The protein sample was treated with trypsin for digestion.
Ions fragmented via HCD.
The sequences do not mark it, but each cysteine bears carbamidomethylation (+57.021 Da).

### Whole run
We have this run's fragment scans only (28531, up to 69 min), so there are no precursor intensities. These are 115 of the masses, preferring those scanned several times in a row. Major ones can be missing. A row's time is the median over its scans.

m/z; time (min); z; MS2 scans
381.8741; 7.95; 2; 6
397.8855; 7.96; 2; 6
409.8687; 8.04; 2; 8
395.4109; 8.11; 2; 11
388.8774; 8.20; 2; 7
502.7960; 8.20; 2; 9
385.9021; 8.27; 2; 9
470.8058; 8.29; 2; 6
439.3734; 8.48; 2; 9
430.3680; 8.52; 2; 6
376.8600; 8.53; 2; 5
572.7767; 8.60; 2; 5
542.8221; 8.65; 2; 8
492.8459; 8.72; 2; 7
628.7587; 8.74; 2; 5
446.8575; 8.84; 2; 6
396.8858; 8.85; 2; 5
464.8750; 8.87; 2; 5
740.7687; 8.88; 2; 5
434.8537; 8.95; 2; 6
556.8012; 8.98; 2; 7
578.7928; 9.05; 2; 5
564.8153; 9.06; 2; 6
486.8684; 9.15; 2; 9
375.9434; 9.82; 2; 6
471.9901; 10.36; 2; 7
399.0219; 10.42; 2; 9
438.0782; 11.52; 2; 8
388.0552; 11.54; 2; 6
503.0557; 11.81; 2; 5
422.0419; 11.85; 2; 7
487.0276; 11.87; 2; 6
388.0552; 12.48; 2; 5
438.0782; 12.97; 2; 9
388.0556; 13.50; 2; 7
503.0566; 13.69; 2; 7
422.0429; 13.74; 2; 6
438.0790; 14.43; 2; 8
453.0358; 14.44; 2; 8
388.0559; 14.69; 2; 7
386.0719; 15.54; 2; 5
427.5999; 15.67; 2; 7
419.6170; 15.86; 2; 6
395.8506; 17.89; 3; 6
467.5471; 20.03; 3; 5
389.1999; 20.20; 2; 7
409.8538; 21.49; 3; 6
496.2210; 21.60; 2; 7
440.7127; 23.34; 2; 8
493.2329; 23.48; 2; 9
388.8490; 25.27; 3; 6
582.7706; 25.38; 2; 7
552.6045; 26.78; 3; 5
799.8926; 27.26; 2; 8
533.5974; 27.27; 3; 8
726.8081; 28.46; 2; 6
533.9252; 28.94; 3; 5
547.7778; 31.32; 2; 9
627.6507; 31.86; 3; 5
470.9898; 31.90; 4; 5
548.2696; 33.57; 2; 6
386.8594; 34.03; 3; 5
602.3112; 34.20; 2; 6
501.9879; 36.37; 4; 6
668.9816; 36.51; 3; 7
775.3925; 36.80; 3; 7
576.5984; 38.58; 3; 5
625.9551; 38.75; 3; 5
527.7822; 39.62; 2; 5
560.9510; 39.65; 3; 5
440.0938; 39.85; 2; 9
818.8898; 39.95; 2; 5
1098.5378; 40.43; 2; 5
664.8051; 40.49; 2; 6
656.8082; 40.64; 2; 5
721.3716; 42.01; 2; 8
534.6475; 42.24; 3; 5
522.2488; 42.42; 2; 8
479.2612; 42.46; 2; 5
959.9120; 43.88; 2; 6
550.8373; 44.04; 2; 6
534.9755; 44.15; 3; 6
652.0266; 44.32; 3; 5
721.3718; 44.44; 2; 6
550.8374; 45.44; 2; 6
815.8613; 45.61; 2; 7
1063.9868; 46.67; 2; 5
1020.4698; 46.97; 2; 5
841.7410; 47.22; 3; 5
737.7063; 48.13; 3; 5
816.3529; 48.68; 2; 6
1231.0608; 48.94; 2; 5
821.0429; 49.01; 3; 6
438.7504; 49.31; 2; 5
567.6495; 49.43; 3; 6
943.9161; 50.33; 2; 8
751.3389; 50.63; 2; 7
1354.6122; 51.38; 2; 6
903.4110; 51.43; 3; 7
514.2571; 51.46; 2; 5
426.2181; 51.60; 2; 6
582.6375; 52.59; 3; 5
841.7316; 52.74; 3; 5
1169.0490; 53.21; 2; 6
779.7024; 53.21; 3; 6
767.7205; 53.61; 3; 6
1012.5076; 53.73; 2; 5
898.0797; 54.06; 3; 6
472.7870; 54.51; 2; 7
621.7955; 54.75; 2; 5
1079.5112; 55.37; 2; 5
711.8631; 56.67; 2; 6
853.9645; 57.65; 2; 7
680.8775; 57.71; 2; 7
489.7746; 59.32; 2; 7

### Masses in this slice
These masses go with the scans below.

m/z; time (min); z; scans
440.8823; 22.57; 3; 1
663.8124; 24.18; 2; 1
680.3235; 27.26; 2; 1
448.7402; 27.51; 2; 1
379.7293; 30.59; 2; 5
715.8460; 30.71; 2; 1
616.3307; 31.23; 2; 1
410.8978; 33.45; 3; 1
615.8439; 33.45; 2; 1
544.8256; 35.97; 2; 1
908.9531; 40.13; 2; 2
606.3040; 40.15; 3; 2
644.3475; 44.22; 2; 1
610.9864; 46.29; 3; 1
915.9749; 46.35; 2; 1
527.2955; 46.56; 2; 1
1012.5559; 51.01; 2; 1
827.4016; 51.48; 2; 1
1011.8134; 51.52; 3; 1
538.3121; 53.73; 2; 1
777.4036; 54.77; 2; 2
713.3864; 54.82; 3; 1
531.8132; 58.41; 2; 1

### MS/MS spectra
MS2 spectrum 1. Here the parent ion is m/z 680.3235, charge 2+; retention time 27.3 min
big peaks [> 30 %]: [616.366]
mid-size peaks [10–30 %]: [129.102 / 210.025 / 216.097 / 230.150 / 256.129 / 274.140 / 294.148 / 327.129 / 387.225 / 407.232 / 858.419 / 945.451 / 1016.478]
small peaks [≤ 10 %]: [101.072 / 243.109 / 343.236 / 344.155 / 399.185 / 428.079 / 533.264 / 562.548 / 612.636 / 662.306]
Ions assigned: 101.072 [Q immonium], 129.102 [y1-H2O], 216.097 [b2], 256.129 [ASP internal], 327.129 [b3-NH3], 344.155 [b3], 533.264 [y4], 662.306 [y5], 858.419 [y7], 945.451 [y8], 1016.478 [y9]
Candidate: TNQASPVEEQEK
Assignment confidence: 99%

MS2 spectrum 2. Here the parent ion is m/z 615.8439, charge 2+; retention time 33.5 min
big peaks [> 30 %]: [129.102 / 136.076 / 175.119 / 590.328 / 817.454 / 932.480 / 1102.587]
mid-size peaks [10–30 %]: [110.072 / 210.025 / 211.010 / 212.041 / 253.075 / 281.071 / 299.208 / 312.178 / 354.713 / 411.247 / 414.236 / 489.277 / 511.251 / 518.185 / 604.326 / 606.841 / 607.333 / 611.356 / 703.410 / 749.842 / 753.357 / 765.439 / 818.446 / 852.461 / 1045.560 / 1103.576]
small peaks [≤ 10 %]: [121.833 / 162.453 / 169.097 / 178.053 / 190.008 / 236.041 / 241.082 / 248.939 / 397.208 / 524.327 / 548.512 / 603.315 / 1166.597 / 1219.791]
Ions assigned: 169.097 [b2-NH3], 175.119 [y1], 299.208 [b3], 312.178 [b6-H2O++], 397.208 [b4-NH3], 414.236 [b4], 489.277 [y4], 511.251 [b5-NH3], 590.328 [y5], 606.841 [p-H2O++], 607.333 [p-NH3++], 703.410 [y6], 817.454 [y7], 932.480 [y8], 1045.560 [y9], 1102.587 [y10]
Candidate: KGIDNLTTNVR
Assignment confidence: 99%

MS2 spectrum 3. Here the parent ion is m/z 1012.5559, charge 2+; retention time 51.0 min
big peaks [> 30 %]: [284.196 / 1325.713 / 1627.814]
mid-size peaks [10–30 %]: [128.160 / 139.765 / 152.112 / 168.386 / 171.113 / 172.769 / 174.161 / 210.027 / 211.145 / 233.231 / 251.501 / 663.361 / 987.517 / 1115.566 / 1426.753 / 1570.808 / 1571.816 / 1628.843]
Ions assigned: 171.113 [b2], 211.145 [PL internal], 284.196 [b3], 663.361 [y11++], 987.517 [y8], 1115.566 [y9], 1325.713 [y11], 1426.753 [y12], 1570.808 [y14], 1571.816 [y14 13C], 1627.814 [y15]
Candidate: VALLGGSTPLQQEQQSLVR
Assignment confidence: 90%

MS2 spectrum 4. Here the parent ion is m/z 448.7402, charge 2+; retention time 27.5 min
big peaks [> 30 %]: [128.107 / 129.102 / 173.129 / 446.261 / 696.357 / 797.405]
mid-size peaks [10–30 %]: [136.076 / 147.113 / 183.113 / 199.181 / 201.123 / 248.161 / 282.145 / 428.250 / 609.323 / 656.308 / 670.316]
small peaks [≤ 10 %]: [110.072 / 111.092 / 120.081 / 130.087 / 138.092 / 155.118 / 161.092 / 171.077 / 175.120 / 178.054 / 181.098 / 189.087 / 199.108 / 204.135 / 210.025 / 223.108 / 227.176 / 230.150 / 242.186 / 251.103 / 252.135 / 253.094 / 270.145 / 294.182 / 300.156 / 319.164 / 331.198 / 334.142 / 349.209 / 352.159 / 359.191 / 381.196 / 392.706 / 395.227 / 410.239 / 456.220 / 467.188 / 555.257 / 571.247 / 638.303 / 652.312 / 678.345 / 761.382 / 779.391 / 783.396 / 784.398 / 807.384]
Ions assigned: 129.102 [y1-H2O], 130.087 [y1-NH3], 136.076 [Y immonium], 147.113 [y1], 161.092 [TS-CO internal], 171.077 [TS-H2O internal], 173.129 [a2], 181.098 [PT-H2O internal], 183.113 [b2-H2O], 189.087 [TS internal], 199.108 [PT internal], 201.123 [b2], 223.108 [SY-CO internal], 230.150 [y2-H2O], 248.161 [y2], 251.103 [SY internal], 270.145 [b3-H2O], 282.145 [PTT-H2O internal], 300.156 [PTT internal], 331.198 [y3-H2O], 349.209 [y3], 428.250 [y4-H2O], 446.261 [y4], 609.323 [y5], 678.345 [y6-H2O], 696.357 [y6], 779.391 [y7-H2O], 797.405 [y7]
Candidate: VTSYPTTK
Assignment confidence: 99%

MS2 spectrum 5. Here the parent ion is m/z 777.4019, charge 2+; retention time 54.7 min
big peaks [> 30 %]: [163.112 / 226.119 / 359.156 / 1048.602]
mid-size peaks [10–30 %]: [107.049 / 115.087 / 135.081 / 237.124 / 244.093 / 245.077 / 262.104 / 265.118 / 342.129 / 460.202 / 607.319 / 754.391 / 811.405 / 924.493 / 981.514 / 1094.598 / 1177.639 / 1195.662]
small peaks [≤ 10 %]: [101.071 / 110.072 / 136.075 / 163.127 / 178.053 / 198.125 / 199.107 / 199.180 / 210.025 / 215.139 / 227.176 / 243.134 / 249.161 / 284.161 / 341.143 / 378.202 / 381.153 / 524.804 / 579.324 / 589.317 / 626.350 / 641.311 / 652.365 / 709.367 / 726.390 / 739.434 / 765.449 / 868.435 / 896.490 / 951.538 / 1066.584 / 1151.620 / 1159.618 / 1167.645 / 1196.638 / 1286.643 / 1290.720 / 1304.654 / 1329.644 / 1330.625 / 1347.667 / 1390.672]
Ions assigned: 101.071 [Q immonium], 110.072 [H immonium], 198.125 [PQ-CO internal], 199.107 [TP internal], 199.180 [a2], 215.139 [LT internal], 226.119 [PQ internal], 227.176 [b2], 244.093 [y2-H2O], 245.077 [y2-NH3], 262.104 [y2], 341.143 [y3-H2O], 342.129 [y3-NH3], 359.156 [y3], 381.153 [DQH internal], 460.202 [y4], 579.324 [a5], 607.319 [b5], 726.390 [a6], 754.391 [b6], 811.405 [b7], 924.493 [b8], 981.514 [b9], 1094.598 [b10], 1177.639 [b11-H2O]
Candidate: LLDQHFGLGLTPQD
Assignment confidence: 99%

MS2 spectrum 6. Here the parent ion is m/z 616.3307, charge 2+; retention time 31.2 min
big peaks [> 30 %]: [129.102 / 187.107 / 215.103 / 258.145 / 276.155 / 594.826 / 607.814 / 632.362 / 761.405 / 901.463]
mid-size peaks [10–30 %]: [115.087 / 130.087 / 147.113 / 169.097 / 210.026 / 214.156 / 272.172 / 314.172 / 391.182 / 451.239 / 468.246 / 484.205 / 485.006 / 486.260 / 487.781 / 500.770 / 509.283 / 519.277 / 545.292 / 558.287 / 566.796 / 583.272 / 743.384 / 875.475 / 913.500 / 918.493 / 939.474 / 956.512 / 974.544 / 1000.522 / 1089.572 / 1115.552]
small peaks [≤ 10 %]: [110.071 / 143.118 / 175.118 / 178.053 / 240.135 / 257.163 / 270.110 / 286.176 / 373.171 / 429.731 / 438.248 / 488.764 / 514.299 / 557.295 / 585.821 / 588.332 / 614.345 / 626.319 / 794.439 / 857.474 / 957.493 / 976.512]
Ions assigned: 129.102 [y1-H2O], 130.087 [y1-NH3], 147.113 [y1], 187.107 [a2], 215.103 [b2], 257.163 [VR[Deamidated] internal], 258.145 [y2-H2O], 276.155 [y2], 286.176 [a3], 314.172 [b3], 373.171 [y3-H2O], 391.182 [y3], 451.239 [y7-NH3++], 486.260 [EIKD internal], 500.770 [y8-NH3++], 509.283 [y8++], 519.277 [y4], 558.287 [y9-NH3++], 566.796 [y9++], 583.272 [b5-NH3], 607.814 [p-NH3++], 614.345 [y5-H2O], 632.362 [y5], 761.405 [y6], 901.463 [y7-NH3], 918.493 [y7], 939.474 [b8-NH3], 956.512 [b8], 1115.552 [y9-NH3]
Candidate: VDVR[Deamidated]EIKDEK
Assignment confidence: 90%

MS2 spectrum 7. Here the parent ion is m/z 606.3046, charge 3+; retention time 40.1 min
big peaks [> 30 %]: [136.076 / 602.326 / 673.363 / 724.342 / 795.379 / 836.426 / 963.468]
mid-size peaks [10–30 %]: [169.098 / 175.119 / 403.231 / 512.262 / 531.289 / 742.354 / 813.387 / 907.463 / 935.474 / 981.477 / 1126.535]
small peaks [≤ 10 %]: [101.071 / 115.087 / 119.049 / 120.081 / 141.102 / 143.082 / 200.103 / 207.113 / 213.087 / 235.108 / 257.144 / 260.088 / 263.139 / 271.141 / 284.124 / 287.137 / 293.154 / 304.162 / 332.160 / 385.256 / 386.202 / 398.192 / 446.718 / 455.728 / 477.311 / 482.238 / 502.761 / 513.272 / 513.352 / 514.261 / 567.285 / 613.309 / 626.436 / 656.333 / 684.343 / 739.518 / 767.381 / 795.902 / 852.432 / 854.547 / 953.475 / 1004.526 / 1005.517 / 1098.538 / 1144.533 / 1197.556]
Ions assigned: 101.071 [Q immonium], 115.087 [AA-CO internal], 120.081 [F immonium], 136.076 [Y immonium], 141.102 [AP-CO internal], 143.082 [AA internal], 169.098 [AP internal], 175.119 [y1], 200.103 [AQ internal], 207.113 [AY-CO internal], 213.087 [PD internal], 235.108 [AY internal], 257.144 [y4-H2O++], 271.141 [AAQ internal], 284.124 [PDA internal], 287.137 [y2-NH3], 293.154 [y5-NH3++], 304.162 [y2], 332.160 [PAY internal], 386.202 [y3-NH3], 398.192 [b7-H2O++], 403.231 [y3], 446.718 [b8-H2O++], 455.728 [b8++], 482.238 [b9-H2O++], 502.761 [y9++], 512.262 [b4-H2O], 513.272 [y4-H2O], 514.261 [y4-NH3], 531.289 [y4], 602.326 [y5], 613.309 [PFRPD internal], 656.333 [y6-NH3], 673.363 [y6], 684.343 [PFRPDA internal], 724.342 [b6-H2O], 742.354 [b6], 795.379 [b7-H2O], 795.902 [y14++], 813.387 [b7], 836.426 [y7], 907.463 [y8], 963.468 [b9-H2O], 981.477 [b9], 1004.526 [y9], 1126.535 [b10-H2O], 1144.533 [b10], 1197.556 [b11-H2O]
Candidate: EPFRPDAPAYAAQVER
Assignment confidence: 99%

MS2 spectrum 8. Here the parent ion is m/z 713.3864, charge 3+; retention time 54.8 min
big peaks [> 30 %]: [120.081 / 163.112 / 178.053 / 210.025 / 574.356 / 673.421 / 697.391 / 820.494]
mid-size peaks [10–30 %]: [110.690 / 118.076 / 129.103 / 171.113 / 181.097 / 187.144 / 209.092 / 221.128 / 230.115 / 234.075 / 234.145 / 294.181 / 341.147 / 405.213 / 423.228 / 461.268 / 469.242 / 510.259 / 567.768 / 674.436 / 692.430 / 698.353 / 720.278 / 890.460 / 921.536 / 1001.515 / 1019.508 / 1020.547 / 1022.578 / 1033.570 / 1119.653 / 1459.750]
Ions assigned: 120.081 [F immonium], 129.103 [y1-H2O], 181.097 [a2], 209.092 [b2], 230.115 [TQ internal], 234.145 [y2], 294.181 [a3], 341.147 [PNE internal], 405.213 [b4-H2O], 423.228 [b4], 461.268 [y4], 469.242 [KPNE internal], 510.259 [b9++], 574.356 [y5], 673.421 [y6], 820.494 [y7], 890.460 [b8], 921.536 [y8], 1001.515 [b9-H2O], 1019.508 [b9], 1022.578 [y9], 1119.653 [y10], 1459.750 [y13]
Candidate: [Gln->pyro-Glu]-QPLTQKPNEPTTFVLNLSK
Assignment confidence: 99%

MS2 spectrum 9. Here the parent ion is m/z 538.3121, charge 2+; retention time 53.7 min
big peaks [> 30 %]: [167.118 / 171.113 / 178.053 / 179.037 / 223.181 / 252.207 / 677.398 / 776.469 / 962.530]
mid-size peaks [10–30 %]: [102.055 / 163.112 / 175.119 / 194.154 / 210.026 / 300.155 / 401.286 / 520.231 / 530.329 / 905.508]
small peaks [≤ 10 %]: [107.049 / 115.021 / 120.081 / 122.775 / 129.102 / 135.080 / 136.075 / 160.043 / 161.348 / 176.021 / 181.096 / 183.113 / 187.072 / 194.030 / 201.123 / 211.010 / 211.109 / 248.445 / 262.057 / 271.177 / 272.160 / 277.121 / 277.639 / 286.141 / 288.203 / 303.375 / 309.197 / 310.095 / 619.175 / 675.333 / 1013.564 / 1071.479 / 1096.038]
Ions assigned: 102.055 [E immonium], 120.081 [F immonium], 171.113 [b2], 175.119 [y1], 187.072 [GE internal], 271.177 [y2-NH3], 272.160 [a3], 286.141 [GEV internal], 288.203 [y2], 300.155 [b3], 401.286 [y3], 530.329 [y4], 675.333 [b6], 677.398 [y5], 776.469 [y6], 905.508 [y7], 962.530 [y8]
Candidate: IGEVFEIIR
Assignment confidence: 99%

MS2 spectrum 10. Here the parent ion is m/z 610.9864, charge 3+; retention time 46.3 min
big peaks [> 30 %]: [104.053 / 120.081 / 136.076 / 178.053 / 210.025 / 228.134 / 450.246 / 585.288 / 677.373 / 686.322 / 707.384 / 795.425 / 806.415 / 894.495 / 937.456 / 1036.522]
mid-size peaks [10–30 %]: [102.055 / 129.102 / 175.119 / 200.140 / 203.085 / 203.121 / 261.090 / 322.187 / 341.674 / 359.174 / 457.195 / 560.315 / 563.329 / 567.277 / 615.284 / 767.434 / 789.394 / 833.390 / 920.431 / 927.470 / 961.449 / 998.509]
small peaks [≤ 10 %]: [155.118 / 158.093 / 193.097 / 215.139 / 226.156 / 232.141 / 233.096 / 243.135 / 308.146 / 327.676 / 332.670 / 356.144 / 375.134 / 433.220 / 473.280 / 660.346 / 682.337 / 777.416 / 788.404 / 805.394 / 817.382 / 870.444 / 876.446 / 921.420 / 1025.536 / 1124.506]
Ions assigned: 102.055 [E immonium], 104.053 [M immonium], 120.081 [F immonium], 158.093 [y1-NH3], 175.119 [y1], 200.140 [NI-CO internal], 226.156 [b2], 228.134 [NI internal], 233.096 [ME-CO internal], 261.090 [ME internal], 322.187 [y2], 332.670 [b6-H2O++], 341.674 [b6++], 356.144 [PEE internal], 375.134 [MEN internal], 433.220 [y3-NH3], 450.246 [y3], 457.195 [PEET internal], 563.329 [y4], 567.277 [b5-H2O], 585.288 [b5], 660.346 [y5-NH3], 677.373 [y5], 682.337 [b6], 767.434 [a7], 777.416 [b7-H2O], 788.404 [y6-H2O], 789.394 [y6-NH3], 795.425 [b7], 806.415 [y6], 894.495 [b8], 920.431 [y7-NH3], 937.456 [y7], 1025.536 [b9], 1036.522 [y8]
Candidate: KPEETPIVMENIQFR
Assignment confidence: 99%

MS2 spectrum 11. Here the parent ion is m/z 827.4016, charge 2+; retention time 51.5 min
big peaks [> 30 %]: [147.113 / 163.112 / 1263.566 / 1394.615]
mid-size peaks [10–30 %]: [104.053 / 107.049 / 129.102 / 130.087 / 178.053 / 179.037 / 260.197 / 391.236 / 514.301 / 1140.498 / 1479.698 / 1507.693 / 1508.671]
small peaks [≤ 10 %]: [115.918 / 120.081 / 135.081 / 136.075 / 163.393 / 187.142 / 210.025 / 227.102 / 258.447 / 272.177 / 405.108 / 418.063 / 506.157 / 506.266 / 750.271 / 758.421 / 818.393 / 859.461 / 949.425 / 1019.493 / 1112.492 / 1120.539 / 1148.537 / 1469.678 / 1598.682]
Ions assigned: 104.053 [M immonium], 120.081 [F immonium], 129.102 [y1-H2O], 130.087 [y1-NH3], 147.113 [y1], 227.102 [b2-H2O], 260.197 [y2], 391.236 [y3], 405.108 [CED internal], 506.157 [TCED internal], 506.266 [y4], 514.301 [b4], 750.271 [PFTCED internal], 758.421 [b6], 818.393 [p-H2O++], 859.461 [b7], 1019.493 [b8], 1120.539 [a9], 1140.498 [y9], 1148.537 [b9], 1263.566 [b10], 1394.615 [b11], 1479.698 [a12], 1507.693 [b12]
Candidate: [Acetyl]-TTIRPFTCEDMLK
Assignment confidence: 99%

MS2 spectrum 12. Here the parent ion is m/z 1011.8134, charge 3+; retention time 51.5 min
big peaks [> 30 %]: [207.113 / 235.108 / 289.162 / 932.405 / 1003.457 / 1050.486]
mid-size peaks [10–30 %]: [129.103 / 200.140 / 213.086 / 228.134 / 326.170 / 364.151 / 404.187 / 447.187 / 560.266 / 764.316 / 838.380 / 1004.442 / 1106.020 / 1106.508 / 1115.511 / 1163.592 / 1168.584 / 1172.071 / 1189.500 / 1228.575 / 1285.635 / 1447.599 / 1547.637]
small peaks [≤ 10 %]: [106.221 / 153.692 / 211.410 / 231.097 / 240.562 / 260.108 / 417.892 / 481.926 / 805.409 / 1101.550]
Ions assigned: 200.140 [LN-CO internal], 207.113 [a2], 213.086 [PD internal], 228.134 [LN internal], 231.097 [ET internal], 235.108 [b2], 260.108 [y4++], 289.162 [y2], 326.170 [PDI internal], 364.151 [b3], 404.187 [y3], 447.187 [b4-H2O], 560.266 [b5-H2O], 764.316 [y7], 805.409 [b7], 838.380 [y16++], 932.405 [y9], 1003.457 [y10], 1050.486 [y20++], 1106.020 [y21-H2O++], 1106.508 [y21-NH3++], 1189.500 [y12], 1228.575 [y23++], 1547.637 [y15]
Candidate: SFETLNIEPDIVKTEQADAPATSGDN[Deamidated]NR
Assignment confidence: 95%

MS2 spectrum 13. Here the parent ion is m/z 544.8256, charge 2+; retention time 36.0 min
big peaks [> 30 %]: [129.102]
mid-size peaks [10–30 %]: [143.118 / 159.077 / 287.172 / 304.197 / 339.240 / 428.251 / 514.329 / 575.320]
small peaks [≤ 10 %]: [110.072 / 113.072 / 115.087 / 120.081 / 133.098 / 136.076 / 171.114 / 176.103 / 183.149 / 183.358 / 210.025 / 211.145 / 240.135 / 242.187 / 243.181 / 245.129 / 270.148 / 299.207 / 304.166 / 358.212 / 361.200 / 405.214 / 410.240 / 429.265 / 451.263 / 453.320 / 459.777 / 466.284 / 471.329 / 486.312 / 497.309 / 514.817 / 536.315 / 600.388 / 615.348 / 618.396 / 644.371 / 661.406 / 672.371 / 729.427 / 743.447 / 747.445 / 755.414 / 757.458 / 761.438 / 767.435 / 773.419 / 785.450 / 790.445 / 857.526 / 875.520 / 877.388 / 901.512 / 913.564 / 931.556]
Ions assigned: 120.081 [F immonium], 143.118 [a2], 159.077 [y1-NH3], 171.114 [b2], 176.103 [y1], 183.149 [PI-CO internal], 211.145 [PI internal], 242.187 [LK internal], 245.129 [FP internal], 287.172 [y2-NH3], 299.207 [b3], 304.197 [y2], 339.240 [PIK internal], 358.212 [FPI internal], 405.214 [KEF internal], 410.240 [b4-H2O], 428.251 [b4], 451.263 [y7-NH3++], 459.777 [y7++], 486.312 [FPIK internal], 497.309 [y4-NH3], 514.329 [y4], 536.315 [p-NH3++], 575.320 [b5], 644.371 [y5-NH3], 661.406 [y5], 672.371 [b6], 757.458 [a7], 767.435 [b7-H2O], 773.419 [y6-NH3], 785.450 [b7], 790.445 [y6], 901.512 [y7-NH3], 913.564 [b8]
Candidate: GLKEFPIKR[Deamidated]
Assignment confidence: 90%

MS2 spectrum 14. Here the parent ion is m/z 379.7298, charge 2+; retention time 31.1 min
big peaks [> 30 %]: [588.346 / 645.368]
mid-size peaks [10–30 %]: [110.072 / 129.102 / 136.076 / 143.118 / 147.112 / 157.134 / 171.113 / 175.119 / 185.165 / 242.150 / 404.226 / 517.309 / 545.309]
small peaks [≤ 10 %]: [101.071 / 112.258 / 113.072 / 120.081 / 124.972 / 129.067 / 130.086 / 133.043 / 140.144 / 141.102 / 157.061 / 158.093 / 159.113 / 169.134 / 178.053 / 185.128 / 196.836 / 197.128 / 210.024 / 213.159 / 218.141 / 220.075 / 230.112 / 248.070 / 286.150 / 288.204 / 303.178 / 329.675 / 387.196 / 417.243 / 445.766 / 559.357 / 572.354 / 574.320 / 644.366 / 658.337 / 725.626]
Ions assigned: 101.071 [Q immonium], 129.067 [GA internal], 143.118 [a2], 157.134 [AL-CO internal], 158.093 [y1-NH3], 171.113 [b2], 175.119 [y1], 185.128 [AL internal], 230.112 [TQ internal], 242.150 [b3], 286.150 [y2-NH3], 303.178 [y2], 387.196 [y3-NH3], 404.226 [y3], 517.309 [y4], 588.346 [y5], 645.368 [y6]
Candidate: LGALTQR
Assignment confidence: 99%

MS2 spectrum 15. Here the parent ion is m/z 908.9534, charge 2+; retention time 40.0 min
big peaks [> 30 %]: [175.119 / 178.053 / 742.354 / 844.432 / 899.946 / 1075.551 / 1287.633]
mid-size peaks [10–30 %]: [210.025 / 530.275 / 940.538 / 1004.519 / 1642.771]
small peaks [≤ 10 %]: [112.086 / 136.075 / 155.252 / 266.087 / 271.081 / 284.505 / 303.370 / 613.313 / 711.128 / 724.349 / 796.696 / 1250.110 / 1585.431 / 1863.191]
The same neutral mass as scan 7, in a different charge state and at about the same time. The peaks in common include that scan's b6, y1 and y9.
Ions assigned: 112.086 [R-NH3 immonium], 136.075 [Y immonium], 175.119 [y1], 530.275 [b4], 613.313 [PFRPD internal], 724.349 [b6-H2O], 742.354 [b6], 844.432 [y15++], 899.946 [p-H2O++], 1004.519 [y9], 1075.551 [y10], 1287.633 [y12], 1642.771 [b15]
Candidate: EPFRPDAPAYAAQVER
Assignment confidence: 90%

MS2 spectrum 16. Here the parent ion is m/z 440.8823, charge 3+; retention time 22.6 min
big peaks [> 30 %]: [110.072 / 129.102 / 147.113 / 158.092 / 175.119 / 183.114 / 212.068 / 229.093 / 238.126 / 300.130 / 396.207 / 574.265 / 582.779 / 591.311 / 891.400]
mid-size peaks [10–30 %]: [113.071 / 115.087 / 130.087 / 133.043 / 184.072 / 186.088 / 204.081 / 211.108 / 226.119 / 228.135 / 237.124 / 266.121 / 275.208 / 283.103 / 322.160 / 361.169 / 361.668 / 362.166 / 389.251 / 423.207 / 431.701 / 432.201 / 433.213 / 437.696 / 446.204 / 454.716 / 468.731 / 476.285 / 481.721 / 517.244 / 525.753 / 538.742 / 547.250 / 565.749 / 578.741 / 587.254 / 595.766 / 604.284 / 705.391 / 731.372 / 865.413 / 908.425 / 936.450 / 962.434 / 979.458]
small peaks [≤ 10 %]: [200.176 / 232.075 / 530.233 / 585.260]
Ions assigned: 129.102 [y1-H2O], 130.087 [y1-NH3], 133.043 [C(cam) immonium], 147.113 [y1], 211.108 [b2-NH3], 228.135 [b2], 275.208 [y2], 300.130 [NNA internal], 389.251 [y3], 446.204 [y7-NH3++], 454.716 [y7++], 476.285 [y4], 481.721 [y8-NH3++], 538.742 [y9-NH3++], 547.250 [y9++], 591.311 [y5], 595.766 [y10-NH3++], 604.284 [y10++], 731.372 [y6-NH3], 891.400 [y7-NH3], 908.425 [y7], 962.434 [y8-NH3], 979.458 [y8]
Candidate: INNACR[Deamidated]DSNKK
Assignment confidence: 90%

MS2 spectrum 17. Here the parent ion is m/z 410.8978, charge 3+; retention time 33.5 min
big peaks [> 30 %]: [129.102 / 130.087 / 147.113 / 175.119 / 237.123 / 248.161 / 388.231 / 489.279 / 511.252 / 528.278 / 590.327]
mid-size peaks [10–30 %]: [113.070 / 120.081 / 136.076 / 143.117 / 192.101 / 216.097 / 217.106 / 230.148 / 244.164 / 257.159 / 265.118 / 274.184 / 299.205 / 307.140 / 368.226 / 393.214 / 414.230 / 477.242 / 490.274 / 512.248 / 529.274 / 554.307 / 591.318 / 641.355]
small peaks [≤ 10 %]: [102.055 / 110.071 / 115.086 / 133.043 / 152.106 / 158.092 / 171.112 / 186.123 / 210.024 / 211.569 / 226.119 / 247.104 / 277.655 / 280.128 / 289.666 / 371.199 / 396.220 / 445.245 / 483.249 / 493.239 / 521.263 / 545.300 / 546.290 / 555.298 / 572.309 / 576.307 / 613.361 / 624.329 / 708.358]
The same neutral mass as scan 2, at another charge and at about the same time. Shared peaks include scan 2's b3, b4, y1, y4 and y5.
Ions assigned: 158.092 [y1-NH3], 175.119 [y1], 186.123 [b2], 257.159 [y2-NH3], 274.184 [y2], 299.205 [b3], 371.199 [y3-NH3], 388.231 [y3], 396.220 [b4-H2O], 414.230 [b4], 489.279 [y4], 511.252 [b5-NH3], 528.278 [b5], 572.309 [y5-H2O], 590.327 [y5], 613.361 [a6], 624.329 [b6-NH3], 641.355 [b6]
Candidate: KGIDNLTTNVR
Assignment confidence: 99%

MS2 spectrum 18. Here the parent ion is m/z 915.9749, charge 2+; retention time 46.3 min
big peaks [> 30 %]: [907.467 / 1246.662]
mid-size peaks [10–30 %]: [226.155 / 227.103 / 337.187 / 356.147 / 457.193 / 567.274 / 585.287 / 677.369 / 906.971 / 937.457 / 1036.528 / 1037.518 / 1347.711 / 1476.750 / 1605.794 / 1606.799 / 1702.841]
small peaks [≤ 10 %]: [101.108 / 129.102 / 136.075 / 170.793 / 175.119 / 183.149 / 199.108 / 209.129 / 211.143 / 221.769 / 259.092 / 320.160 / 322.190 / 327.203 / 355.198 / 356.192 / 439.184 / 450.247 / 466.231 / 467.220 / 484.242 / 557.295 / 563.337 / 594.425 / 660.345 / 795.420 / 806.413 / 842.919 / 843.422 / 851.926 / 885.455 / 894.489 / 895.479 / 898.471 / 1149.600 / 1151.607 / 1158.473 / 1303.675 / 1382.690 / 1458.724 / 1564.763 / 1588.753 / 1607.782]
Same neutral mass as scan 10, at another charge and at about the same time. The peaks in common include scan 10's y1, y2, y3, y4, y5, y6, y7 and y8.
Ions assigned: 101.108 [a1], 175.119 [y1], 183.149 [PI-CO internal], 199.108 [TP internal], 209.129 [b2-NH3], 211.143 [PI internal], 226.155 [b2], 227.103 [PE internal], 259.092 [EE internal], 322.190 [y2], 327.203 [a3], 337.187 [b3-H2O], 355.198 [b3], 356.147 [PEE internal], 356.192 [NIQ internal], 450.247 [y3], 457.193 [PEET internal], 466.231 [b4-H2O], 467.220 [b4-NH3], 484.242 [b4], 557.295 [a5], 563.337 [y4], 567.274 [b5-H2O], 585.287 [b5], 660.345 [y5-NH3], 677.369 [y5], 795.420 [b7], 806.413 [y6], 842.919 [y14-H2O++], 843.422 [y14-NH3++], 851.926 [y14++], 894.489 [b8], 906.971 [p-H2O++], 907.467 [p-NH3++], 937.457 [y7], 1036.528 [y8], 1149.600 [y9], 1246.662 [y10], 1347.711 [y11], 1458.724 [y12-H2O], 1476.750 [y12], 1588.753 [y13-NH3], 1605.794 [y13], 1606.799 [y13 13C], 1702.841 [y14]
Candidate: KPEETPIVMENIQFR
Assignment confidence: 99%

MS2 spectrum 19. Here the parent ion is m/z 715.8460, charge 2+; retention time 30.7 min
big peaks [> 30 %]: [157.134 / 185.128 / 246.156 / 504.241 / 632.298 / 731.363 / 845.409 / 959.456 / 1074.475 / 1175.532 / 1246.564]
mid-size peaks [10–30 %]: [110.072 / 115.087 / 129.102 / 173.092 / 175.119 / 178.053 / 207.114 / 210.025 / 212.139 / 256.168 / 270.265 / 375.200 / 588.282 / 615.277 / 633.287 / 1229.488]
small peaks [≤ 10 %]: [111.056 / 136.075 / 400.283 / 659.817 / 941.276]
Ions assigned: 157.134 [a2], 173.092 [AT internal], 175.119 [y1], 185.128 [b2], 246.156 [y2], 256.168 [b3], 375.200 [y3], 504.241 [y4], 615.277 [y5-NH3], 632.298 [y5], 731.363 [y6], 845.409 [y7], 959.456 [y8], 1074.475 [y9], 1175.532 [y10], 1246.564 [y11]
Candidate: LAATDNNVQEEAR
Assignment confidence: 99%

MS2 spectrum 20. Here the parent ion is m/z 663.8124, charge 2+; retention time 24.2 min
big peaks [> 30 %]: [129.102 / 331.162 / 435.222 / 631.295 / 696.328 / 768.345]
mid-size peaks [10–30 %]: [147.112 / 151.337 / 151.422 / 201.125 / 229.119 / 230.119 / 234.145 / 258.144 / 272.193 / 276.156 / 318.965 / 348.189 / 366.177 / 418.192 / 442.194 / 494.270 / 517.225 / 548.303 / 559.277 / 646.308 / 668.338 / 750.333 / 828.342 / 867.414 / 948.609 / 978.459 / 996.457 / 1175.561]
Ions assigned: 129.102 [y1-H2O], 147.112 [y1], 201.125 [EV-CO internal], 229.119 [EV internal], 258.144 [y2-H2O], 276.156 [y2], 331.162 [b3], 366.177 [EVH internal], 442.194 [b4-H2O], 494.270 [KEVH internal], 517.225 [b9-H2O++], 559.277 [b5], 631.295 [y5], 668.338 [a6], 696.328 [b6], 750.333 [y6-H2O], 768.345 [y6], 867.414 [y7], 978.459 [y8-H2O], 996.457 [y8]
Candidate: SDKEVHPEEEK
Assignment confidence: 99%

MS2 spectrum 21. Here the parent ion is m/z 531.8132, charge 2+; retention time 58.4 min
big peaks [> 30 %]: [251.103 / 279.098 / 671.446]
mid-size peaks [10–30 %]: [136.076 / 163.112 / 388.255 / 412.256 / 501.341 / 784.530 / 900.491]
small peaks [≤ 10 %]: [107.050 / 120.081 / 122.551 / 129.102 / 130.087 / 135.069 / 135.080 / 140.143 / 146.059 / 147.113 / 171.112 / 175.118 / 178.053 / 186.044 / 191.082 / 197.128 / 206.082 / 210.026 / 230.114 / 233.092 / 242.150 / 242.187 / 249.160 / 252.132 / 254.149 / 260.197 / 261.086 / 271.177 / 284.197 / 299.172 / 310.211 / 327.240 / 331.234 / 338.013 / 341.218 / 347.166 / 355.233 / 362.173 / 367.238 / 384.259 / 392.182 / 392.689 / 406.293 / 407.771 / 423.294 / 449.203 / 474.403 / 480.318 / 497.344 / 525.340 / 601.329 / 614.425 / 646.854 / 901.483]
Ions assigned: 129.102 [y1-H2O], 130.087 [y1-NH3], 136.076 [Y immonium], 147.113 [y1], 171.112 [LG internal], 242.150 [IGA internal], 242.187 [y2-H2O], 251.103 [a2], 260.197 [y2], 261.086 [b2-H2O], 279.098 [b2], 284.197 [LGL internal], 331.234 [y3], 341.218 [GLIG internal], 355.233 [LIGA internal], 384.259 [y8-NH3++], 388.255 [y4], 392.182 [b3], 449.203 [b4], 501.341 [y5], 614.425 [y6], 671.446 [y7], 784.530 [y8]
Candidate: DYLGLIGAIK
Assignment confidence: 99%

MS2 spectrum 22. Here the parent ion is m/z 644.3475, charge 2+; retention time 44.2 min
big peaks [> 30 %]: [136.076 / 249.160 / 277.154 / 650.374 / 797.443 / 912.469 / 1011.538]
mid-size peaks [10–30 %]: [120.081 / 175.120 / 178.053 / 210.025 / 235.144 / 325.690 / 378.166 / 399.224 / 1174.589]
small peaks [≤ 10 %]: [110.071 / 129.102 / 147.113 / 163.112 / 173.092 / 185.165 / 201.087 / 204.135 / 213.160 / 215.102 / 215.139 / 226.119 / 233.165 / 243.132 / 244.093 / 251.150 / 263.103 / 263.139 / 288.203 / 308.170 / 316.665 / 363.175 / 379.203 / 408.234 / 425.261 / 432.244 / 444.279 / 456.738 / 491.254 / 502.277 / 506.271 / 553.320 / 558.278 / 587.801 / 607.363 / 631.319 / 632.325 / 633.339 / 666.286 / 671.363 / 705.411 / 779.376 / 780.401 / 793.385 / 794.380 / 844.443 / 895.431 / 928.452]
Ions assigned: 110.071 [H immonium], 120.081 [F immonium], 136.076 [Y immonium], 175.120 [y1], 215.102 [VD internal], 226.119 [PQ internal], 235.144 [YV-CO internal], 249.160 [a2], 251.150 [HL internal], 263.103 [DF internal], 263.139 [YV internal], 277.154 [b2], 288.203 [y2], 325.690 [y5++], 363.175 [PQH internal], 378.166 [YVD internal], 399.224 [y6++], 408.234 [y3-NH3], 425.261 [y3], 456.738 [y7++], 491.254 [b4], 506.271 [y8++], 553.320 [y4], 587.801 [y9++], 650.374 [y5], 797.443 [y6], 912.469 [y7], 1011.538 [y8], 1174.589 [y9]
Candidate: LYVDFPQHLR
Assignment confidence: 99%

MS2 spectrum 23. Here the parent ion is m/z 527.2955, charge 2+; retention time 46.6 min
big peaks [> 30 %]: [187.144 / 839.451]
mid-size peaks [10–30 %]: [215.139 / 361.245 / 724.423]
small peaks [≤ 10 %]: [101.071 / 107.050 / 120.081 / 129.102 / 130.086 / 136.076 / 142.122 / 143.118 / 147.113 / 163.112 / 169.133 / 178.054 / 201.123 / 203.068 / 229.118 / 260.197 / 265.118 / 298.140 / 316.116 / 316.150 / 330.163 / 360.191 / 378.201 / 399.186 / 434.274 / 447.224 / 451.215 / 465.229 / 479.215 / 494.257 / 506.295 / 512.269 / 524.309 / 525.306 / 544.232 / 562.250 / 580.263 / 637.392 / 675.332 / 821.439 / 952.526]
Ions assigned: 129.102 [y1-H2O], 130.086 [y1-NH3], 136.076 [Y immonium], 147.113 [y1], 187.144 [a2], 201.123 [SL internal], 203.068 [DS internal], 215.139 [b2], 229.118 [LD internal], 260.197 [y2], 265.118 [YT internal], 298.140 [LDS-H2O internal], 316.150 [LDS internal], 330.163 [b3], 360.191 [LYT-H2O internal], 361.245 [y3], 378.201 [LYT internal], 399.186 [b4-H2O], 479.215 [DSLY internal], 506.295 [y4-H2O], 512.269 [b5-H2O], 524.309 [y4], 637.392 [y5], 675.332 [b6-H2O], 724.423 [y6], 821.439 [y7-H2O], 839.451 [y7], 952.526 [y8]
Candidate: TLDSLYTLK
Assignment confidence: 99%

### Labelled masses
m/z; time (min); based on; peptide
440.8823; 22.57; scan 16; INNACR[Deamidated]DSNKK
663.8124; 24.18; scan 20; SDKEVHPEEEK
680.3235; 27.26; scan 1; TNQASPVEEQEK
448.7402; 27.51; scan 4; VTSYPTTK
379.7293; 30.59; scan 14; LGALTQR
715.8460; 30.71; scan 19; LAATDNNVQEEAR
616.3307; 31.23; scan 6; VDVR[Deamidated]EIKDEK
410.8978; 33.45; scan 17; KGIDNLTTNVR
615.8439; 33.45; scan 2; KGIDNLTTNVR
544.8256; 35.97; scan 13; GLKEFPIKR[Deamidated]
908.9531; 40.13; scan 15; EPFRPDAPAYAAQVER
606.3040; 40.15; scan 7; EPFRPDAPAYAAQVER
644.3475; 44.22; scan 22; LYVDFPQHLR
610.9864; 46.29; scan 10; KPEETPIVMENIQFR
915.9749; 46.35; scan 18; KPEETPIVMENIQFR
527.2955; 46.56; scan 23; TLDSLYTLK
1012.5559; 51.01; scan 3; VALLGGSTPLQQEQQSLVR
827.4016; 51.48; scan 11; [Acetyl]-TTIRPFTCEDMLK
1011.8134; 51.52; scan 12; SFETLNIEPDIVKTEQADAPATSGDN[Deamidated]NR
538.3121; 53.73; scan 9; IGEVFEIIR
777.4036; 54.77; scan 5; LLDQHFGLGLTPQD
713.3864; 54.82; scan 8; [Gln->pyro-Glu]-QPLTQKPNEPTTFVLNLSK
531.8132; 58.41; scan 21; DYLGLIGAIK